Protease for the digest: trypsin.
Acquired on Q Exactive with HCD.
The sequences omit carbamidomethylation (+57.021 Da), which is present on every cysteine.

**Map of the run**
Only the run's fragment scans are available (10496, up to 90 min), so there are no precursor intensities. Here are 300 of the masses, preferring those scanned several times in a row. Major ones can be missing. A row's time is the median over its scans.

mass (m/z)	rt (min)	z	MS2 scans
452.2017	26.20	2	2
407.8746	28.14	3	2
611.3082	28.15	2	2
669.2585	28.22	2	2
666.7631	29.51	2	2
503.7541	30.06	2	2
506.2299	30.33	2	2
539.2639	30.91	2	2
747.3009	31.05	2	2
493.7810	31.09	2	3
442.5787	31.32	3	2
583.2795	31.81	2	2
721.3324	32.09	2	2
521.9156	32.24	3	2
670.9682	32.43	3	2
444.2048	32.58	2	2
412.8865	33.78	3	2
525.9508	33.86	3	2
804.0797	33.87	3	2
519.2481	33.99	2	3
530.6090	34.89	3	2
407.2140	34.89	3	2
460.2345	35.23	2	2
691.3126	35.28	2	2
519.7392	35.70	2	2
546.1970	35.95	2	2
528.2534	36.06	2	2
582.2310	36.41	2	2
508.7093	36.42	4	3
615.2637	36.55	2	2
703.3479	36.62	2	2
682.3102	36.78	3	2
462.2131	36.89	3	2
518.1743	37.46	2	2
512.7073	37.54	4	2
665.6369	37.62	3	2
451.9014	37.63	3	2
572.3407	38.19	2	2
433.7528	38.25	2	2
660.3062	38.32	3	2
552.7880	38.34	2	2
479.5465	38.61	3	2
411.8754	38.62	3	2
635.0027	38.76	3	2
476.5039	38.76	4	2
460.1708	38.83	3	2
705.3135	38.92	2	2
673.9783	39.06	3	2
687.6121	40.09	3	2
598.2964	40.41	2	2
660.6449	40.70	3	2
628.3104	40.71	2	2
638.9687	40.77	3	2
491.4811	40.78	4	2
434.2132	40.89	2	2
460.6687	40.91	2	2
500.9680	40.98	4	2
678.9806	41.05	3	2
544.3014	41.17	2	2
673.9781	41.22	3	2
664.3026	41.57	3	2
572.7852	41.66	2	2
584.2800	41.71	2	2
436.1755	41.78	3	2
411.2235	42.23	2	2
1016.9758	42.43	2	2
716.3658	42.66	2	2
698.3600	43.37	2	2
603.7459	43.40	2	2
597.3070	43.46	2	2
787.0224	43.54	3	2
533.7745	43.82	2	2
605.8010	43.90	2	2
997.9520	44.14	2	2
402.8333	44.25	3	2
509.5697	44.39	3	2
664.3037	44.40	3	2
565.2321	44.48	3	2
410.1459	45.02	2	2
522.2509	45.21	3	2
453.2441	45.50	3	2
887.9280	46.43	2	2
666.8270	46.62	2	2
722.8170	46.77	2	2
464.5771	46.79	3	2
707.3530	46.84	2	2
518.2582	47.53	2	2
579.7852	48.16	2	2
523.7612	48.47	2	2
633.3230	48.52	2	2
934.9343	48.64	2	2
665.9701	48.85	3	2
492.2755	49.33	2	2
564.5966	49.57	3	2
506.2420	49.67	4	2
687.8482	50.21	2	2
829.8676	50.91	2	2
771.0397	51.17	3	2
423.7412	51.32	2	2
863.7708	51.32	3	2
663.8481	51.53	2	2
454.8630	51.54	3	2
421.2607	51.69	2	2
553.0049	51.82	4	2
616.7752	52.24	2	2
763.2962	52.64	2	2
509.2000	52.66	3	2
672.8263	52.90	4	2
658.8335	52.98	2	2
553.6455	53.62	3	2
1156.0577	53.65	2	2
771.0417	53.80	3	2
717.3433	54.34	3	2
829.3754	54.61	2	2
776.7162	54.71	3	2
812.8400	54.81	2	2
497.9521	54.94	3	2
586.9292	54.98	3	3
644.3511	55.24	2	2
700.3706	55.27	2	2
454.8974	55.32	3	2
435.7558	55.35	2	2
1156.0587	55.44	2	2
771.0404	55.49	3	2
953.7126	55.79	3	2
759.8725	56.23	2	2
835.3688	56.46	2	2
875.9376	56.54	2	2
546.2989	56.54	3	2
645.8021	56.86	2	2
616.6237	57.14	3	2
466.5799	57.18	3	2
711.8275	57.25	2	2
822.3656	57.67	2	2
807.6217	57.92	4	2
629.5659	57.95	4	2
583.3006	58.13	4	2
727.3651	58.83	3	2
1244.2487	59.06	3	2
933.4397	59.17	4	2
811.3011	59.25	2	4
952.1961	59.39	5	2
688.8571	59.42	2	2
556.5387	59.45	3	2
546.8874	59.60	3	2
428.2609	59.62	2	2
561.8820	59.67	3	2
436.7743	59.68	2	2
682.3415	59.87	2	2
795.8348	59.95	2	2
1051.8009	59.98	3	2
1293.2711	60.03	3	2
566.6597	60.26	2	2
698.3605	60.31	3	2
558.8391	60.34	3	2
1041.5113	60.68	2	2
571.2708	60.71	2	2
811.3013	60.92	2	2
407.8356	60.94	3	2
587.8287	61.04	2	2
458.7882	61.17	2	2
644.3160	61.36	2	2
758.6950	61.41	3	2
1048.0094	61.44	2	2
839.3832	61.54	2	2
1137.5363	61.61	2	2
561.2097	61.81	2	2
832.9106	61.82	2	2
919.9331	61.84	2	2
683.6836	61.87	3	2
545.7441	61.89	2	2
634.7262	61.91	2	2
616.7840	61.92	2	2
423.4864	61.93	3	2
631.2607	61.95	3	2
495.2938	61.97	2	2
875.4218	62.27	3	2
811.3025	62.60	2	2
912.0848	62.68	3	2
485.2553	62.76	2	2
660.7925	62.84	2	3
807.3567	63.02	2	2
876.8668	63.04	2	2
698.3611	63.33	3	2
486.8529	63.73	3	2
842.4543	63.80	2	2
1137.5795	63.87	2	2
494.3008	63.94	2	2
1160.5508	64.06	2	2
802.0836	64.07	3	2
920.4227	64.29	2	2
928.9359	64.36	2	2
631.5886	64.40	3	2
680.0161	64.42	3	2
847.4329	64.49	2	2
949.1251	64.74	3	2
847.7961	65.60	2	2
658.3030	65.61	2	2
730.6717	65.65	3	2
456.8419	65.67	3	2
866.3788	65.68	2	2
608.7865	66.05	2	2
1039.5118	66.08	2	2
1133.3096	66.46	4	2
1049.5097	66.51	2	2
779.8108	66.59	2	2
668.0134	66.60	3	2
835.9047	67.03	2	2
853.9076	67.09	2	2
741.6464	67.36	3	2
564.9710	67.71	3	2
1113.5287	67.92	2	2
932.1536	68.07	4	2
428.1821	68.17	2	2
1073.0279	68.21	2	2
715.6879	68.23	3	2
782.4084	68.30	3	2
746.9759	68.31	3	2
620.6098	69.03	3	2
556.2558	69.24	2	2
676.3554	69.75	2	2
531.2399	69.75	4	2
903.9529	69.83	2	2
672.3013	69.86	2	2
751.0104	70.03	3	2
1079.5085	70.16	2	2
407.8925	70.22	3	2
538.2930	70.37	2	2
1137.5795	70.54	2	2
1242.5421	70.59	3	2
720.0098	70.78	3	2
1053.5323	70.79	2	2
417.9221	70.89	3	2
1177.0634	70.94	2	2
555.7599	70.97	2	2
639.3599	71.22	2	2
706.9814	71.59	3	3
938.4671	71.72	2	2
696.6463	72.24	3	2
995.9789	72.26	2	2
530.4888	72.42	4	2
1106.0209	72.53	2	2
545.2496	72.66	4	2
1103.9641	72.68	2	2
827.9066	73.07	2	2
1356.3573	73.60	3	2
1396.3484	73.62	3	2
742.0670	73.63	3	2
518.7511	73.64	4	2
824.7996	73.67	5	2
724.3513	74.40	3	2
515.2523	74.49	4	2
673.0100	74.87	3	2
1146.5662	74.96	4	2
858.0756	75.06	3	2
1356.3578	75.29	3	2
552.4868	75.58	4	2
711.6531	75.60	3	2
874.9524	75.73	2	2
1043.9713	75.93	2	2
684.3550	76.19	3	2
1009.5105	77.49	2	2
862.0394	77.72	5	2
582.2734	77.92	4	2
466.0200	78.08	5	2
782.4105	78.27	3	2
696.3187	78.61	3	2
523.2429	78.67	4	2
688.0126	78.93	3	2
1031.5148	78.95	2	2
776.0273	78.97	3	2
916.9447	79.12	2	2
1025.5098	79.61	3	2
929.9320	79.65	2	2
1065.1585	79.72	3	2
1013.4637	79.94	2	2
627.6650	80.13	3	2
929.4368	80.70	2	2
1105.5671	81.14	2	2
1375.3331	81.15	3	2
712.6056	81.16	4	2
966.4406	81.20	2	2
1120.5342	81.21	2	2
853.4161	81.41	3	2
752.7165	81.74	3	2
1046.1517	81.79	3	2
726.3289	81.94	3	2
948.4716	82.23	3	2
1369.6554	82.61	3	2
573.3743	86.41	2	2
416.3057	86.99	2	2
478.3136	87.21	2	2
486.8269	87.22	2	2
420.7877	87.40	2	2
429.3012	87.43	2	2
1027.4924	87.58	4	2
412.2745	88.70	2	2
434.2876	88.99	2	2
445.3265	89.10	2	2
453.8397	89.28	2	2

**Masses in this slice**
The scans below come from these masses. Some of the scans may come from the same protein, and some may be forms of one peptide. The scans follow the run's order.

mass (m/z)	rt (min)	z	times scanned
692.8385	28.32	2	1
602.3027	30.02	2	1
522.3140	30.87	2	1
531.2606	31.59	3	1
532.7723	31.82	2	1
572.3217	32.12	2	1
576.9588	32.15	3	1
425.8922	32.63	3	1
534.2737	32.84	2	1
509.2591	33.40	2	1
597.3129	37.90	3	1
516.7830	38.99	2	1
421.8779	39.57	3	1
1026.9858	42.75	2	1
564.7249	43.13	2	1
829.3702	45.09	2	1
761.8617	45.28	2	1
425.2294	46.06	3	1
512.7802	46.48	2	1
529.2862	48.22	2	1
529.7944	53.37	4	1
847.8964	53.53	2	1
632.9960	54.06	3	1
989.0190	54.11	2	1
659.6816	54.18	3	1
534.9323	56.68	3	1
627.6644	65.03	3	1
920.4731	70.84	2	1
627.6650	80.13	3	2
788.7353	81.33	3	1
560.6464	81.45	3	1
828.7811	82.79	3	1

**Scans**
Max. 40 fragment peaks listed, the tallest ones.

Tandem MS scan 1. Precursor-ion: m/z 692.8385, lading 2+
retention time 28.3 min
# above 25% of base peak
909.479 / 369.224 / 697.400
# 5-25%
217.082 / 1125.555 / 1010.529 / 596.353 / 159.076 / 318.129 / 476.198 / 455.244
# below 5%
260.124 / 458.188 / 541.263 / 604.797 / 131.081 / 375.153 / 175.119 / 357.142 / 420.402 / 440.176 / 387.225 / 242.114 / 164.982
Annotated peaks: a2+ (131.081); b2+ (159.076); y1+ (175.119); int. TD (217.082); b3-H2O+ (242.114); b3+ (260.124); int. TDT (318.129); b4-H2O+ (357.142); y3+ (369.224); b4+ (375.153); y9++ (455.244); b5-H2O+ (458.188); b5+ (476.198); int. PDTGAV (541.263); y6+ (596.353); y12-H2O++ (604.797); y7+ (697.400); y9+ (909.479); y10+ (1010.529); y11+ (1125.555)
Suggested sequence: SATDTPDTGAVPPR (prob. 0.99)

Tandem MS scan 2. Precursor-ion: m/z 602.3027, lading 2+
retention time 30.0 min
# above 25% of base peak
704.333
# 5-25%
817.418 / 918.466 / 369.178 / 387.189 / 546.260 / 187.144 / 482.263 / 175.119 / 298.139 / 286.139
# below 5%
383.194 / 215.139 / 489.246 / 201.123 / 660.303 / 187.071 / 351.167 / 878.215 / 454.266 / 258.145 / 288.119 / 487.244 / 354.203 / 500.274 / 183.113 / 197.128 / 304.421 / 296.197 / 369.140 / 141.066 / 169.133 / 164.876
Annotated peaks: y1+ (175.119); int. VT-H2O (183.113); b2+ (187.071); int. TI-CO (187.144); int. TI-H2O (197.128); int. VT (201.123); int. TI (215.139); a3+ (258.145); b3+ (286.139); b4-H2O+ (369.178); b4+ (387.189); b5-H2O+ (482.263); y5+ (489.246); b5+ (500.274); y6+ (546.260); y8+ (704.333); y9+ (817.418); y10+ (918.466)
Suggested sequence: ADVTITGGGAGER (prob. 0.99)

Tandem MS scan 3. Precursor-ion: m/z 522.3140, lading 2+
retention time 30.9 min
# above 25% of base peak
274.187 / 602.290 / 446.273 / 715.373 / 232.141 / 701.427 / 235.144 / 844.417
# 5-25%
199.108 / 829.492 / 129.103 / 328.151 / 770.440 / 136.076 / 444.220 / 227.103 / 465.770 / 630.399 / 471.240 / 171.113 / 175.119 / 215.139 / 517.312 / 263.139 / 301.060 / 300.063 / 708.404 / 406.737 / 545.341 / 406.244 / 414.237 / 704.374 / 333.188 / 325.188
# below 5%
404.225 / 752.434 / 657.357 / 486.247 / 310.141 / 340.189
Annotated peaks: y1+ (175.119); b2+ (215.139); y2+ (274.187); b3-H2O+ (325.188); y7-H2O++ (406.244); y7-NH3++ (406.737); b4+ (414.237); y8++ (465.770); y4+ (517.312); y5+ (630.399); y6+ (701.427); b7-H2O+ (752.434); b7+ (770.440); y7+ (829.492)
Suggested sequence: LTQALKDVR (prob. 0.99)
Probably co-isolated: TPELGTPDGR, charge 2, m/z 521.76; its peaks: b2+ (199.108); y2+ (232.141); b3+ (328.151); y4+ (444.220); y6+ (602.290); y7+ (715.373); y8+ (844.417)

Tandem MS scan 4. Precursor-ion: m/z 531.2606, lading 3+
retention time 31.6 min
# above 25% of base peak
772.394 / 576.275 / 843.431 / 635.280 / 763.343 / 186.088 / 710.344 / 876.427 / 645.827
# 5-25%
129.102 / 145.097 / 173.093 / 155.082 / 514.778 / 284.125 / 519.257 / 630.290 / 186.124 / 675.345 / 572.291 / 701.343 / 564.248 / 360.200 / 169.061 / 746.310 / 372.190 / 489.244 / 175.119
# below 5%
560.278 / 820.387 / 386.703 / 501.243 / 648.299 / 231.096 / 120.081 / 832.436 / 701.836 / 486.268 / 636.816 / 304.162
Annotated peaks: immonium F (120.081); a2+ (145.097); b2-H2O+ (155.082); b2+ (173.093); y1+ (175.119); int. QG (186.088); int. GK (186.124); int. TE (231.096); b3-H2O+ (284.125); y3+ (360.200); int. DGKA (372.190); y7++ (386.703); y9++ (486.268); y4+ (489.244); y10++ (514.778); y11++ (572.291); y5+ (576.275); y12-H2O++ (636.816); y12++ (645.827); y6+ (675.345); y13-H2O++ (701.343); y13-NH3++ (701.836); y13++ (710.344); y7+ (772.394); b8+ (820.387); y8+ (843.431)
Suggested sequence: ATEFDGKAPVSEQGR (prob. 0.99)

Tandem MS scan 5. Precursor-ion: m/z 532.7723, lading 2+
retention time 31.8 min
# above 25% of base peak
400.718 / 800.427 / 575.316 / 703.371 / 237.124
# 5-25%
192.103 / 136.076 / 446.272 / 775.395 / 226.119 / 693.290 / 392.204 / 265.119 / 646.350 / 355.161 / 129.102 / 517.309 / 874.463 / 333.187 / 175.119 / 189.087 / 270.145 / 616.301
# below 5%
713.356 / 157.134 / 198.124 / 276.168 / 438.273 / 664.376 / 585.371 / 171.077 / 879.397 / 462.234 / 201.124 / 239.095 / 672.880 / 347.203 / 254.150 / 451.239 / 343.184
Annotated peaks: immonium Y (136.076); y1+ (175.119); int. PQ-CO (198.124); int. IS (201.124); int. PQ (226.119); a2+ (237.124); b2+ (265.119); y3+ (333.187); y6-H2O++ (343.184); int. PQE (355.161); y7-NH3++ (392.204); y7++ (400.718); y4+ (446.272); y8++ (451.239); y5+ (575.316); y6+ (703.371); y7+ (800.427)
Suggested sequence: YTPQEISAR (prob. 0.99)

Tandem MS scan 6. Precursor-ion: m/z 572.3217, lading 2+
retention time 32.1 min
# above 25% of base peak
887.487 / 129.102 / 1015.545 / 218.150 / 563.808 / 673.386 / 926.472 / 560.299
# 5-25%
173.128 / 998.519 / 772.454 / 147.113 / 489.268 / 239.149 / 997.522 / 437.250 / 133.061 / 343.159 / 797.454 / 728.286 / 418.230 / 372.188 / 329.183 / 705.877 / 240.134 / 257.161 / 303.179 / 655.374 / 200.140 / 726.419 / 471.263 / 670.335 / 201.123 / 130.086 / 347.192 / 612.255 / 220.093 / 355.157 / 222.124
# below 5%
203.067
Annotated peaks: y1-H2O+ (129.102); y1-NH3+ (130.086); y1+ (147.113); y2-H2O+ (200.140); y2-NH3+ (201.123); y2+ (218.150); b2-H2O+ (239.149); b2-NH3+ (240.134); b2+ (257.161); y3-H2O+ (329.183); int. QDV (343.159); y3+ (347.192); b3-NH3+ (355.157); b3+ (372.188); y4+ (418.230); b4+ (471.263); y5+ (489.268); y6+ (560.299); precursor-NH3++ (563.808); b6+ (655.374); y7+ (673.386); b7+ (726.419); y8+ (772.454); b8+ (797.454); y9+ (887.487); b10+ (997.522); y10-NH3+ (998.519); y10+ (1015.545)
Suggested sequence: KQDVLAAAEAK (prob. 0.99)

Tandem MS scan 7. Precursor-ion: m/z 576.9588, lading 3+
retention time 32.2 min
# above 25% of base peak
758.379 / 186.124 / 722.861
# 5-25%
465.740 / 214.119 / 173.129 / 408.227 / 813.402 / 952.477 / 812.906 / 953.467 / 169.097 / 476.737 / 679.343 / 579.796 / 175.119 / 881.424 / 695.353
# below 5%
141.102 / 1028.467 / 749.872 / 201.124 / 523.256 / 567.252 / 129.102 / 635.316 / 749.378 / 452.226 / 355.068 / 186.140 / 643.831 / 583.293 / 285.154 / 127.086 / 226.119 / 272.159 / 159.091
Annotated peaks: y1+ (175.119); a2+ (186.124); b2+ (214.119); b3+ (285.154); y6++ (408.227); y7++ (465.740); y8++ (523.256); y9++ (579.796); y10-NH3++ (635.316); y10++ (643.831); y11++ (679.343); y12++ (722.861); y13-H2O++ (749.378); y13-NH3++ (749.872); y13++ (758.379); y8-NH3+ (1028.467)
Suggested sequence: NVASAQIDDREQQVR (prob. 0.99)

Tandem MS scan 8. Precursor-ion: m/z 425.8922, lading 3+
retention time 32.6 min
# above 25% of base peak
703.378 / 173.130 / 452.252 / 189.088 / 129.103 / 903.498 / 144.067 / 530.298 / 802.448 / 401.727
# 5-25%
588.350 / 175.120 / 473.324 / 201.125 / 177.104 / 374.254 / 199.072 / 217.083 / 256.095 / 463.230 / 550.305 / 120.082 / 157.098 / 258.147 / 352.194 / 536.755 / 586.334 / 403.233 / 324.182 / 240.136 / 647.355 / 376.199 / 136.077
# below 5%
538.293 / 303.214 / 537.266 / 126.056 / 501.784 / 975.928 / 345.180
Annotated peaks: int. GV-CO (129.103); int. GV (157.098); int. VT-CO (173.130); y1+ (175.120); a2+ (189.088); b2-H2O+ (199.072); int. VT (201.125); b2+ (217.083); int. TGV-H2O (240.136); b3-H2O+ (256.095); int. TGV (258.147); y2+ (303.214); y6++ (352.194); y3+ (374.254); y7++ (401.727); y8++ (452.252); y4+ (473.324); y9++ (501.784); y10++ (530.298); y5+ (588.350); y6+ (703.378); y7+ (802.448); y8+ (903.498)
Suggested sequence: DTGVTVDDVAKR (prob. 0.90)

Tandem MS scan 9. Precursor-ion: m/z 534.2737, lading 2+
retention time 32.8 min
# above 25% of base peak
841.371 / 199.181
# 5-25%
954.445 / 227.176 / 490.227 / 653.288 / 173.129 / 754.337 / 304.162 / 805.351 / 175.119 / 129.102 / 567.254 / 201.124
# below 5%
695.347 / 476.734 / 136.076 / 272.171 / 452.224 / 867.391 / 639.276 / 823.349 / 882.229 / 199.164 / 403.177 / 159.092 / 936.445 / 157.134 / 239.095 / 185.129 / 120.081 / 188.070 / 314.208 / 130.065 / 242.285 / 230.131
Annotated peaks: immonium Y (136.076); int. LS-CO (173.129); y1+ (175.119); a2+ (199.181); int. LS (201.124); b2+ (227.176); y2+ (304.162); b3+ (314.208); y4+ (490.227); y5+ (653.288); y6+ (754.337); y7+ (841.371); y8-H2O+ (936.445)
Suggested sequence: ILSTYGEER (prob. 0.99)

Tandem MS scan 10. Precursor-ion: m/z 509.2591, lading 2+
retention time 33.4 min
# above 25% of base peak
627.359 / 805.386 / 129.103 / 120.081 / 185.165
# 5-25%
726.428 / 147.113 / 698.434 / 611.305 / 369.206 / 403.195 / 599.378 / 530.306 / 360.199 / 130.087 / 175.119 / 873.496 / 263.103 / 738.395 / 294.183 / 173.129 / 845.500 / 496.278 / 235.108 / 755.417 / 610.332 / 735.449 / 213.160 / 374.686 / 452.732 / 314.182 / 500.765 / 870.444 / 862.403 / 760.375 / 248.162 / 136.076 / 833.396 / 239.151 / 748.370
Annotated peaks: immonium F (120.081); y1+ (175.119); a2+ (235.108); b2+ (263.103); y6++ (314.182); y3+ (360.199); y5+ (530.306); y6-NH3+ (610.332); y6+ (627.359); y7-NH3+ (738.395); y7+ (755.417); y8+ (870.444)
Suggested sequence: FDQPGLGQR (prob. 0.99)

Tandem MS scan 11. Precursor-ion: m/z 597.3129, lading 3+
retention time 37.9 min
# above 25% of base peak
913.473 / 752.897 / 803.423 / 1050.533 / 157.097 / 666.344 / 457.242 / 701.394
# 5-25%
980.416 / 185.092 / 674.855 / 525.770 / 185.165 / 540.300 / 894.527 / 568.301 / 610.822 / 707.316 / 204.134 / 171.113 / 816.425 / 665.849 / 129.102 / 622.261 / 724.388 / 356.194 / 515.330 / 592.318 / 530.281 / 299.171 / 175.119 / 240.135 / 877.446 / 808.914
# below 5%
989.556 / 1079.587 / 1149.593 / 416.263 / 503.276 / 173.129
Annotated peaks: a2+ (157.097); int. AV (171.113); y1+ (175.119); b2+ (185.092); int. VQA (299.171); int. GVQA (356.194); y4+ (416.263); y9++ (457.242); y5+ (515.330); y10++ (525.770); y17+++ (568.301); y12++ (610.822); y13-H2O++ (665.849); y13-NH3++ (666.344); y13++ (674.855); y7+ (701.394); y14++ (724.388); y15++ (752.897); y16++ (803.423); y8+ (816.425); b9+ (877.446); y9+ (913.473); y10+ (1050.533); y11+ (1149.593)
Suggested sequence: SPTGVQAVHPDGEVAVAR (prob. 0.99)

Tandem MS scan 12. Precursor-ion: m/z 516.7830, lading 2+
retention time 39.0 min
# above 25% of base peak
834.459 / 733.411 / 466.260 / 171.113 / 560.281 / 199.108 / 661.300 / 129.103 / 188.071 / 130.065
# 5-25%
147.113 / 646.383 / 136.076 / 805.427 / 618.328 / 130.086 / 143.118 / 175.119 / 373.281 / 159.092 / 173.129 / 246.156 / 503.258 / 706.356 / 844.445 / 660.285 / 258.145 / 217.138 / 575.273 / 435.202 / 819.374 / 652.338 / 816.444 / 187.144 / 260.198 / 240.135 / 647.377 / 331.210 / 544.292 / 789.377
Annotated peaks: y1-H2O+ (129.103); y1-NH3+ (130.086); y1+ (147.113); a2+ (171.113); b2+ (199.108); y2+ (260.198); y3+ (373.281); y9++ (466.260); y6+ (646.383); b7+ (660.285); y7+ (733.411); y8-H2O+ (816.444); y8+ (834.459)
Suggested sequence: TPTSSADLLK (prob. 0.99)

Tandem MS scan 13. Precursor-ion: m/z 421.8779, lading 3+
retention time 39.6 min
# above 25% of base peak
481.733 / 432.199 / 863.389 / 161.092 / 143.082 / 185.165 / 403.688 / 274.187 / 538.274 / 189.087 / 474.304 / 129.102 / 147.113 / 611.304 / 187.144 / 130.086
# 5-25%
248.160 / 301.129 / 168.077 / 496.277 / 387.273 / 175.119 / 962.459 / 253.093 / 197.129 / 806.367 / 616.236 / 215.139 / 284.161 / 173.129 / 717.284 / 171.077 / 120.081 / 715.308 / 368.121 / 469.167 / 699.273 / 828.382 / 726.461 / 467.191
Annotated peaks: y1+ (175.119); y2+ (274.187); b2+ (301.129); y3+ (387.273); y4+ (474.304)
Suggested sequence: YHGLDSDSIVR as its M+2 isotope (prob. 0.80)

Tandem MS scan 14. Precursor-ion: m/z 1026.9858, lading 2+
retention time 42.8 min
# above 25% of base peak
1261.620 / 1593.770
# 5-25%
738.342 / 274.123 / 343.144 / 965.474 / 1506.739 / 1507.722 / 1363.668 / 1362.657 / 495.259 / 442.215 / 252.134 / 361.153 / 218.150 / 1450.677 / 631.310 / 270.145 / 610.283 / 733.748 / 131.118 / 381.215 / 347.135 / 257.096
Annotated peaks: y2+ (218.150); int. TPA-H2O (252.134); int. TPA (270.145); b2+ (274.123); b3-H2O+ (343.144); b3+ (361.153); y3+ (381.215); b4-H2O+ (442.215); y4+ (495.259); y5+ (610.283); y11++ (631.310); y6+ (738.342); y8+ (965.474); y11+ (1261.620); y12+ (1362.657); y12+ isotope (1363.668); y14+ (1506.739); y15+ (1593.770)
Suggested sequence: LCSVSGSTPAQNIQDNYAK (prob. 0.99)

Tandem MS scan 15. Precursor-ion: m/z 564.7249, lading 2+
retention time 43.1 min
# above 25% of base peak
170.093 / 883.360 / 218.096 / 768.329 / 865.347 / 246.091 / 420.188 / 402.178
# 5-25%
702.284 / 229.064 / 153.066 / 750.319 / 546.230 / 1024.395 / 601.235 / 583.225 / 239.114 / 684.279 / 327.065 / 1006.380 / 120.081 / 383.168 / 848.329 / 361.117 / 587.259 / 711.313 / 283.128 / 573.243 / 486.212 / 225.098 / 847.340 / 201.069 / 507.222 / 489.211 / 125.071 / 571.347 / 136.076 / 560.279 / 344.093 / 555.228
Annotated peaks: immonium F (120.081); immonium Y (136.076); a2+ (218.096); int. SH (225.098); b2-NH3+ (229.064); int. HT (239.114); b2+ (246.091); y2+ (283.128); b3-NH3+ (344.093); b3+ (361.117); int. GSHT (383.168); y3-H2O+ (402.178); y3+ (420.188); y4-H2O+ (489.211); y4+ (507.222); y5-H2O+ (546.230); y6+ (711.313); y7-H2O+ (750.319); y7+ (768.329); y8-H2O+ (865.347); y8+ (883.360)
Suggested sequence: NMDGFGSHTY (prob. 0.99)

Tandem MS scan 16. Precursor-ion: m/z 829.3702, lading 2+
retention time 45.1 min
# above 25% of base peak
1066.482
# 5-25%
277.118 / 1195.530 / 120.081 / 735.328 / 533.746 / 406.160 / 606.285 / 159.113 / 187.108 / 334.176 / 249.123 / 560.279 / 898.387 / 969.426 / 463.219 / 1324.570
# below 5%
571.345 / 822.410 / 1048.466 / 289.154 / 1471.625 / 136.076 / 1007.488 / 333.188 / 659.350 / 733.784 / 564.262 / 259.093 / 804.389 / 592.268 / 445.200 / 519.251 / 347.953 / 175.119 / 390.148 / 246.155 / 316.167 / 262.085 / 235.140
Annotated peaks: immonium F (120.081); immonium Y (136.076); a2+ (159.113); y1+ (175.119); b2+ (187.108); y2+ (246.155); int. FE-CO (249.123); int. EE (259.093); int. FE (277.118); b3-H2O+ (316.167); y3+ (333.188); b3+ (334.176); int. FEE (406.160); b4+ (463.219); y5+ (519.251); y10++ (533.746); b5+ (592.268); y6+ (606.285); y7+ (735.328); y8+ (898.387); y9+ (969.426); y10-H2O+ (1048.466); y10+ (1066.482); y11+ (1195.530); y12+ (1324.570); y13+ (1471.625)
Suggested sequence: SVFEEPAYESGESAR (prob. 0.99)

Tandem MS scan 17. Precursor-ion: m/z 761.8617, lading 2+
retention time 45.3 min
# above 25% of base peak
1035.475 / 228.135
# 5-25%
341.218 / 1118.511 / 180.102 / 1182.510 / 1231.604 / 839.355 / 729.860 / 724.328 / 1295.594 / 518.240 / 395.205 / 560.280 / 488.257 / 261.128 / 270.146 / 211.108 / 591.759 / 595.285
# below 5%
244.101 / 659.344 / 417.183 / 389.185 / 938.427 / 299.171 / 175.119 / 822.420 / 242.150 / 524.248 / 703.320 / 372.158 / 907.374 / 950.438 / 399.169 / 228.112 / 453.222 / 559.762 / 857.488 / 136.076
Annotated peaks: immonium Y (136.076); y1+ (175.119); b2-NH3+ (211.108); b2+ (228.135); int. QI (242.150); int. IM[+15.9949] (261.128); b3+ (341.218); int. QIM[+15.9949] (389.185); y3+ (395.205); b4+ (488.257); y9++ (518.240); y4+ (524.248); y10-CH4SO++ (559.762); y10++ (591.759); y5+ (595.285); y12-H2O++ (703.320); y6+ (724.328); precursor-CH4SO++ (729.860); y7+ (839.355); y8+ (938.427); y9+ (1035.475); y10-CH4SO+ (1118.511); y10+ (1182.510); y11-CH4SO+ (1231.604); y11+ (1295.594)
Suggested sequence: VQIM[+15.9949]PVDEAEGYR (prob. 0.99)

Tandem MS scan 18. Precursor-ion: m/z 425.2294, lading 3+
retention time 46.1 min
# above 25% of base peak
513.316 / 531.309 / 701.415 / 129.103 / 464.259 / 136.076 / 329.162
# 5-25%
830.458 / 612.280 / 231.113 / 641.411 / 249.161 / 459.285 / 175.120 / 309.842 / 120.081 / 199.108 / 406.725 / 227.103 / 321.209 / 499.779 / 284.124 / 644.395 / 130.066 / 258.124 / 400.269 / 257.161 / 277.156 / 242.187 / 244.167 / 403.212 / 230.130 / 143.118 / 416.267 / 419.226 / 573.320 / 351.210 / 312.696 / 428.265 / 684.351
Annotated peaks: immonium F (120.081); y1-H2O+ (129.103); int. PE-CO (199.108); int. PE (227.103); y2+ (244.167); b2-H2O+ (258.124); int. PEG (284.124); y8+++ (309.842); b3-H2O+ (329.162); y6++ (351.210); y3+ (400.269); y7-H2O++ (406.725); precursor-H2O+++ (419.226); y8++ (464.259); y9++ (499.779); y4+ (531.309); b6-H2O+ (612.280); y5+ (644.395); int. PEGIMR (684.351); y6+ (701.415); y7+ (830.458)
Suggested sequence: QFAPEGIMRPK (prob. 0.99)

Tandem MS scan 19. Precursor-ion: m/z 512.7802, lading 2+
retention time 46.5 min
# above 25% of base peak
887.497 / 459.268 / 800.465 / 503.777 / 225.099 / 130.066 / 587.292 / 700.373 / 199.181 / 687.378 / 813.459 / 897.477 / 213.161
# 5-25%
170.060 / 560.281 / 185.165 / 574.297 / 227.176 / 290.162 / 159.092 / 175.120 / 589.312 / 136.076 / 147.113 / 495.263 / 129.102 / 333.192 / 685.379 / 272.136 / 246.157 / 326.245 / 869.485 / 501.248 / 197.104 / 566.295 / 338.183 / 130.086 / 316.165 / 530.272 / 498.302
Annotated peaks: y1+ (175.120); a2+ (197.104); int. LL-CO (199.181); b2+ (225.099); int. LL (227.176); y2-NH3+ (272.136); b3+ (338.183); y4+ (459.268); precursor-H2O++ (503.777); b5+ (566.295); y5+ (574.297); y6+ (687.378); y7+ (800.465); y8-H2O+ (869.485); y8+ (887.497)
Suggested sequence: HSLLDGINR (prob. 0.99)

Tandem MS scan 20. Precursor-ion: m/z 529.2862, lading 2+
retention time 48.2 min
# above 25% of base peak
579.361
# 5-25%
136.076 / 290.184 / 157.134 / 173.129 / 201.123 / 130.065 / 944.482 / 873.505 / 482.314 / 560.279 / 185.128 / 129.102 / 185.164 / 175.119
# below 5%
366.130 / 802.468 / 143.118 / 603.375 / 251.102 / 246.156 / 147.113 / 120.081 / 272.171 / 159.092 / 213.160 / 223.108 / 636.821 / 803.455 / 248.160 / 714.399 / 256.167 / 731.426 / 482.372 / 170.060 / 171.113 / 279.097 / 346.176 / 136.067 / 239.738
Annotated peaks: immonium Y (136.076); a2+ (173.129); y1+ (175.119); b2+ (201.123); int. SY-CO (223.108); int. SY (251.102); y2+ (272.171); int. YD (279.097); y5++ (290.184); b3-H2O+ (346.176); int. SYD (366.130); y5+ (579.361); y8+ (944.482)
Suggested sequence: ISYDPPLPR (prob. 0.99)

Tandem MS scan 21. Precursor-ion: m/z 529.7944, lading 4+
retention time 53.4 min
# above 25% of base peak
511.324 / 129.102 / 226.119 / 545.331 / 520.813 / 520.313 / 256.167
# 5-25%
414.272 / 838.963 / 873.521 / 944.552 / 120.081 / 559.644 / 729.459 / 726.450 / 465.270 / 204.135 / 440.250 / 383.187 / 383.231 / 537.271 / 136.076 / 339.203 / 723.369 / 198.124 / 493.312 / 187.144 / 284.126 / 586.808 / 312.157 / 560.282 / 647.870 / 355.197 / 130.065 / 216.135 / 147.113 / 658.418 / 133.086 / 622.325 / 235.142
Annotated peaks: immonium F (120.081); y1-H2O+ (129.102); y1+ (147.113); a2+ (198.124); y2+ (204.135); int. SK (216.135); b2+ (226.119); y5++ (256.167); int. PAD (284.126); b3+ (339.203); int. LTPA (383.231); y4+ (414.272); b4+ (440.250); y13+++ (465.270); y5+ (511.324); b10++ (537.271); y16+++ (559.644); b11++ (586.808); b12++ (622.325); y12++ (647.870); b7+ (723.369); y7+ (726.450); y16++ (838.963); y8+ (873.521); y9+ (944.552)
Suggested sequence: PQLTPADVHNVAFSKPPIGK (prob. 0.99)

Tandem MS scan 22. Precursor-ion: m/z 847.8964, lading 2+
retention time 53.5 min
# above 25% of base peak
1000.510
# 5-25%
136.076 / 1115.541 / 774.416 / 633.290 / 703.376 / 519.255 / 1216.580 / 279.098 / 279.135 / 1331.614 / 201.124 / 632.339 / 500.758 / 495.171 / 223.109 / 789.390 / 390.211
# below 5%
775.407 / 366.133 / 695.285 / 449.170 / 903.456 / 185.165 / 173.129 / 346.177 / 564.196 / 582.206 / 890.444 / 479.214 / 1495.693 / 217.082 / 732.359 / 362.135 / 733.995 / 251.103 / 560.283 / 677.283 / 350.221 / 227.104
Annotated peaks: immonium Y (136.076); a2+ (173.129); b2+ (201.124); int. DT (217.082); int. SY-CO (223.109); int. PE (227.104); int. SY (251.103); int. YD (279.098); b3-H2O+ (346.177); int. SYD (366.133); y3+ (390.211); b4+ (479.214); int. YDTD (495.171); y9++ (500.758); y4+ (519.255); y5+ (632.339); b6-H2O+ (677.283); b6+ (695.285); y6+ (703.376); y7+ (774.416); y8+ (903.456); y9+ (1000.510); y10+ (1115.541); y11+ (1216.580); y12+ (1331.614)
Suggested sequence: ISYDTDPEAALENTR (prob. 0.99)

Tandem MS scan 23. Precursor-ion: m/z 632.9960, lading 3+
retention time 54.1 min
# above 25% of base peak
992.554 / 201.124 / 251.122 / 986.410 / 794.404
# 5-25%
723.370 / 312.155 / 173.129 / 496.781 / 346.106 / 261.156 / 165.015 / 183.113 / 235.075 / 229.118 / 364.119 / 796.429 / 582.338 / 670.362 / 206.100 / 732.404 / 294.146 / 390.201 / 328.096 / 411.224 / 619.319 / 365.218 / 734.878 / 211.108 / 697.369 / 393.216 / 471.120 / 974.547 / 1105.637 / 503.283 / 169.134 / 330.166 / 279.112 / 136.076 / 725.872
Annotated peaks: a2+ (201.124); b2-H2O+ (211.108); b2+ (229.118); int. SM[+15.9949] (235.075); y2+ (261.156); b3-H2O+ (312.155); b3+ (330.166); int. ESM[+15.9949]-H2O (346.106); int. ESM[+15.9949] (364.119); b4-H2O+ (411.224); y9++ (496.781); y5+ (582.338); int. PVVDHA (619.319); y12++ (670.362); y6+ (697.369); y13-H2O++ (725.872); y13++ (734.878); y7+ (796.429); y9-H2O+ (974.547); y9+ (992.554); y10+ (1105.637)
Suggested sequence: EVTVESM[+15.9949]IPVVDHAINK (prob. 0.99)

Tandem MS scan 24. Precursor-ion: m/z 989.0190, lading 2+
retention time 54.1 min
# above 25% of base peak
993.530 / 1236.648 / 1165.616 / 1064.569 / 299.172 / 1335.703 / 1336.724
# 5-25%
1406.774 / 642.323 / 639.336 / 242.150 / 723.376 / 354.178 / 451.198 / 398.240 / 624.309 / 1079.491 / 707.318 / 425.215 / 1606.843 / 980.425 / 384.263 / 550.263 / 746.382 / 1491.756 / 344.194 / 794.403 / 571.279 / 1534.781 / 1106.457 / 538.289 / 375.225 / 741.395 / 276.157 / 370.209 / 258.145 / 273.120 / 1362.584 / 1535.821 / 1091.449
Annotated peaks: int. AVA (242.150); y2-H2O+ (258.145); b4+ (273.120); y2+ (276.157); int. VAQ (299.172); b5-H2O+ (354.178); int. VAQA (370.209); y3+ (375.225); b6-H2O+ (425.215); y4+ (538.289); b7+ (571.279); b8-H2O+ (624.309); y5+ (639.336); b8+ (642.323); b9-H2O+ (723.376); b9+ (741.395); y9+ (993.530); y10+ (1064.569); y11+ (1165.616); y12+ (1236.648); y13+ (1335.703); y14+ (1406.774)
Suggested sequence: GSAGVAQAVATAPGSITYVEK (prob. 0.99)

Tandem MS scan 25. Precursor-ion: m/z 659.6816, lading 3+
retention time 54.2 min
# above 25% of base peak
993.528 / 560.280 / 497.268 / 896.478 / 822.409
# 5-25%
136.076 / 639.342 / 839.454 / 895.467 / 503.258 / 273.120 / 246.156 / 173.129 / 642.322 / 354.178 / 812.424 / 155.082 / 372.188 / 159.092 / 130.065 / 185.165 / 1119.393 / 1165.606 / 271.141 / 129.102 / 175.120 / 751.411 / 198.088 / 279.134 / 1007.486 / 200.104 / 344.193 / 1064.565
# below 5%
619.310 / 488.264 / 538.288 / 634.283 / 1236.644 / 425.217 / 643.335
Same neutral mass as scan 24, in a different charge state and at about the same time. Recurring here: that scan's b4+, b8+, y4+, y5+, y9+, y10+, y11+ and y12+.
Annotated peaks: y1-H2O+ (129.102); immonium Y (136.076); int. PG (155.082); b3-H2O+ (198.088); int. AQ (200.104); int. AQA (271.141); b4+ (273.120); a5+ (344.193); b5-H2O+ (354.178); b5+ (372.188); b6-H2O+ (425.217); y9-H2O++ (488.264); y9++ (497.268); y4+ (538.288); int. PGSITY (619.310); y5+ (639.342); b8+ (642.322); b10+ (812.424); y7+ (839.454); b11-H2O+ (895.467); y8+ (896.478); y9+ (993.528); y10+ (1064.565); y11+ (1165.606); y12+ (1236.644)
Suggested sequence: GSAGVAQAVATAPGSITYVEK (prob. 0.99)

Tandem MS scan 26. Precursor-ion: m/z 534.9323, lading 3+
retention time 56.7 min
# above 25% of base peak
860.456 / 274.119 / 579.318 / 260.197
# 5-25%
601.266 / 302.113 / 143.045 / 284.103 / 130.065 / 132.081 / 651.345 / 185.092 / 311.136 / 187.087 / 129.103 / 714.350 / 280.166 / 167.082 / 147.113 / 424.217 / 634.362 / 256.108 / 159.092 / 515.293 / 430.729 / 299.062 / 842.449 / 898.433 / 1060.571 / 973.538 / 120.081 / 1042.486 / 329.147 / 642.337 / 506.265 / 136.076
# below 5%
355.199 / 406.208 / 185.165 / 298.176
Annotated peaks: y1-H2O+ (129.103); y1+ (147.113); immonium W (159.092); int. SP-H2O (167.082); int. SP (185.092); y2+ (260.197); a2+ (274.119); int. PSI-H2O (280.166); b2-H2O+ (284.103); int. PSI (298.176); b2+ (302.113); int. GSPS (329.147); int. PEK (355.199); y7++ (430.729); y4+ (506.265); y10++ (579.318); int. PEKMD (601.266); y5+ (634.362); y12-H2O++ (642.337); y12++ (651.345); int. PEKMDL (714.350); y7-H2O+ (842.449); y7+ (860.456); y8+ (973.538); y9+ (1060.571)
Suggested sequence: DWGSPSIPEKMDLK (prob. 0.99)

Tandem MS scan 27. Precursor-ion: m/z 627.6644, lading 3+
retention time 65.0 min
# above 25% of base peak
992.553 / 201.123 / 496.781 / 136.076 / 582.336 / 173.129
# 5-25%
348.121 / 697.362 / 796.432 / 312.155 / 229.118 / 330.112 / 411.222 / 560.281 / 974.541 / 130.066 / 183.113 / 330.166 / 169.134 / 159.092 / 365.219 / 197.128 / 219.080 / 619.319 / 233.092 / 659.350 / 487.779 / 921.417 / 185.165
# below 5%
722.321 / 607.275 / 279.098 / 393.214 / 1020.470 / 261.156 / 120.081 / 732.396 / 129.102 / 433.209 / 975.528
Relative to scan 23, this peptide measures about 15.99 Da lighter. Recurring here: scan 23's b2+, b3+, y2+, y5+, y6+, y7+, y9+ and y9++.
Annotated peaks: y1-H2O+ (129.102); int. PV-CO (169.134); int. PV (197.128); a2+ (201.123); int. SM (219.080); b2+ (229.118); y2+ (261.156); b3-H2O+ (312.155); int. ESM-H2O (330.112); b3+ (330.166); int. ESM (348.121); b4-H2O+ (411.222); y9-H2O++ (487.779); y9++ (496.781); y5+ (582.336); int. PVVDHA (619.319); y6+ (697.362); y7+ (796.432); y9-H2O+ (974.541); y9-NH3+ (975.528); y9+ (992.553)
Suggested sequence: EVTVESMIPVVDHAINK (prob. 0.90)

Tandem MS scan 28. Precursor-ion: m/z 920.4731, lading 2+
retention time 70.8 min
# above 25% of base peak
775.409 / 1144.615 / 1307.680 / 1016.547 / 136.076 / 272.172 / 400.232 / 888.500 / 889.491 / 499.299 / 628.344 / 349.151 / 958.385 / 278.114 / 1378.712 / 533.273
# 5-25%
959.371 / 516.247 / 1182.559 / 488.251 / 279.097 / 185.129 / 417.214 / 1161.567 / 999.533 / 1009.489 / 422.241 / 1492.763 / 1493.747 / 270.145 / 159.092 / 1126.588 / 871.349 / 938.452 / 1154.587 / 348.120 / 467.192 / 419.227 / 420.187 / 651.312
Annotated peaks: immonium Y (136.076); b2+ (185.129); y2+ (272.172); int. YN (278.114); int. AYN (349.151); y3+ (400.232); int. YQQ (420.187); y4+ (499.299); b5-NH3+ (516.247); b5+ (533.273); y5+ (628.344); y6+ (775.409); y7+ (888.500); y8-NH3+ (999.533); y8+ (1016.547); y9+ (1144.615); y10+ (1307.680); y11+ (1378.712); y12+ (1492.763)
Suggested sequence: LAYNAYQQIFEVQPR (prob. 0.99)

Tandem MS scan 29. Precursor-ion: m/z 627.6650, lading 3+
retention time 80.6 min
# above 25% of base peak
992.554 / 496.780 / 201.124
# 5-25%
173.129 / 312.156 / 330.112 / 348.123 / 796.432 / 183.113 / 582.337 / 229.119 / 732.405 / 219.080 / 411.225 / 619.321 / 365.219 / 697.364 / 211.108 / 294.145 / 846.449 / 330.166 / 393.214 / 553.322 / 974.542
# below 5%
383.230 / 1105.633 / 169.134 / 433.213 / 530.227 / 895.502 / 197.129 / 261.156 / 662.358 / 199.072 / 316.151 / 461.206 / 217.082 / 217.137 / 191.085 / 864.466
The same precursor as scan 27, but 16 min later. Recurring here: that scan's b2+, b3+, y2+, y5+, y6+, y7+, y9+ and y9++.
Annotated peaks: int. PV-CO (169.134); int. SM-CO (191.085); int. PV (197.129); int. ES-H2O (199.072); a2+ (201.124); b2-H2O+ (211.108); int. ES (217.082); int. SM (219.080); b2+ (229.119); y2+ (261.156); b3-H2O+ (312.156); int. VES (316.151); int. ESM-H2O (330.112); b3+ (330.166); int. ESM (348.123); b4-H2O+ (411.225); int. ESMI (461.206); y9++ (496.780); y10++ (553.322); y5+ (582.337); int. PVVDHA (619.321); y12++ (662.358); y6+ (697.364); y7+ (796.432); y8+ (895.502); y9-H2O+ (974.542); y9+ (992.554); y10+ (1105.633)
Suggested sequence: EVTVESMIPVVDHAINK (prob. 0.99)

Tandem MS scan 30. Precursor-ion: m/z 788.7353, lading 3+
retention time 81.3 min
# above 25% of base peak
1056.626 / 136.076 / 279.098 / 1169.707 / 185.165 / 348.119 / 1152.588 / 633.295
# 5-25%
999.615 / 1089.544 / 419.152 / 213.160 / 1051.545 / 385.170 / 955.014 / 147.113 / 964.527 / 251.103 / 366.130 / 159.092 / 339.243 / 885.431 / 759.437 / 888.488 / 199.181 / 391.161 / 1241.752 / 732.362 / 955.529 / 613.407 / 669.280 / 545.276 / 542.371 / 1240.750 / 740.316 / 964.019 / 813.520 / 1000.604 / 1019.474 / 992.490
Annotated peaks: immonium Y (136.076); y1+ (147.113); a2+ (185.165); b2+ (213.160); int. FNE (391.161); y9++ (545.276); y8+ (992.490); y9+ (1089.544)
Suggested sequence: VLFNELLPADYPFVNEQMPK (prob. 0.60)

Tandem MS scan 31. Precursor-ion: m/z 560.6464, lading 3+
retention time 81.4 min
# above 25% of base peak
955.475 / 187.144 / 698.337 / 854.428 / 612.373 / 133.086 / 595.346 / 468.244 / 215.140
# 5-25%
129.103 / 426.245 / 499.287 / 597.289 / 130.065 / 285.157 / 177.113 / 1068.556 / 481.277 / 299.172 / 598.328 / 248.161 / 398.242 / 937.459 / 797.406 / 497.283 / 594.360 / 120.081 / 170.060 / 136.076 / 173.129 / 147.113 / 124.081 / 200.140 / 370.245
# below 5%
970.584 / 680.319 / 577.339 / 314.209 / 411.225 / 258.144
Annotated peaks: y1-H2O+ (129.103); immonium Y (136.076); y1+ (147.113); a2+ (187.144); b2+ (215.140); y2+ (248.161); int. TGV (258.144); int. VAN (285.157); int. ANI (299.172); b3+ (314.209); int. LVAN (398.242); y3+ (411.225); y4+ (468.244); b5-H2O+ (481.277); b5+ (499.287); b6-H2O+ (594.360); b6-NH3+ (595.346); y5+ (597.289); b6+ (612.373); y6+ (698.337); y7+ (797.406); y8+ (854.428); y9-H2O+ (937.459); y9+ (955.475); y10+ (1068.556)
Suggested sequence: TLVANIITGVTEGYTK (prob. 0.99)

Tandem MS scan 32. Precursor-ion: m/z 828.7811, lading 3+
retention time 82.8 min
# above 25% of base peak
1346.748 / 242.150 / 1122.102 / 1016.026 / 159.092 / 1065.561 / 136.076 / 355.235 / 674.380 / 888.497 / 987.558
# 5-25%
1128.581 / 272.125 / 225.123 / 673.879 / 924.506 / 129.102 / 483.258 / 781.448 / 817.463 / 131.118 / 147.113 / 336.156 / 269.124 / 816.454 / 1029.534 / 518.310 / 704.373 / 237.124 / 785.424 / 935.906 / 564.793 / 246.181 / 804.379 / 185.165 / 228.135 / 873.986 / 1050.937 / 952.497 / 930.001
Annotated peaks: y1-H2O+ (129.102); y1+ (147.113); b2-NH3+ (225.123); b2+ (242.150); y2+ (246.181); int. VGD (272.125); b3+ (355.235); y6+ (674.380); y16++ (930.001); y18++ (1016.026); y19++ (1065.561); y20++ (1122.102)
Suggested sequence: IQLVGDDLFVTNPERLEEGIVK (prob. 0.90)

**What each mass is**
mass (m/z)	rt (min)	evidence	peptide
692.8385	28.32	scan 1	SATDTPDTGAVPPR
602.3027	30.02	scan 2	ADVTITGGGAGER
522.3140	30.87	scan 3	LTQALKDVR
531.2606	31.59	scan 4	ATEFDGKAPVSEQGR
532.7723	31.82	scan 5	YTPQEISAR
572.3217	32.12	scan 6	KQDVLAAAEAK
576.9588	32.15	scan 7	NVASAQIDDREQQVR
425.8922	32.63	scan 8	DTGVTVDDVAKR
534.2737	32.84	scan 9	ILSTYGEER
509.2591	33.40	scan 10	FDQPGLGQR
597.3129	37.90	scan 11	SPTGVQAVHPDGEVAVAR
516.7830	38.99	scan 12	TPTSSADLLK
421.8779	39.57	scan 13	YHGLDSDSIVR as its M+2 isotope (uncertain)
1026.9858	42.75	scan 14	LCSVSGSTPAQNIQDNYAK
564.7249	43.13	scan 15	NMDGFGSHTY
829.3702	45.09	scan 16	SVFEEPAYESGESAR
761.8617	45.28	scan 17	VQIM[+15.9949]PVDEAEGYR
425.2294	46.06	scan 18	QFAPEGIMRPK
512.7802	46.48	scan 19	HSLLDGINR
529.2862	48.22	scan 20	ISYDPPLPR
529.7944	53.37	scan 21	PQLTPADVHNVAFSKPPIGK
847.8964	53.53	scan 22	ISYDTDPEAALENTR
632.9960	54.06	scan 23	EVTVESM[+15.9949]IPVVDHAINK
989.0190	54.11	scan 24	GSAGVAQAVATAPGSITYVEK
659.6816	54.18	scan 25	GSAGVAQAVATAPGSITYVEK
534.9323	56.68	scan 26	DWGSPSIPEKMDLK
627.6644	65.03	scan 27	EVTVESMIPVVDHAINK
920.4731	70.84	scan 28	LAYNAYQQIFEVQPR
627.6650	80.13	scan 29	EVTVESMIPVVDHAINK
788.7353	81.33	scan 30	VLFNELLPADYPFVNEQMPK (uncertain)
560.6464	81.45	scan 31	TLVANIITGVTEGYTK
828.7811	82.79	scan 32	IQLVGDDLFVTNPERLEEGIVK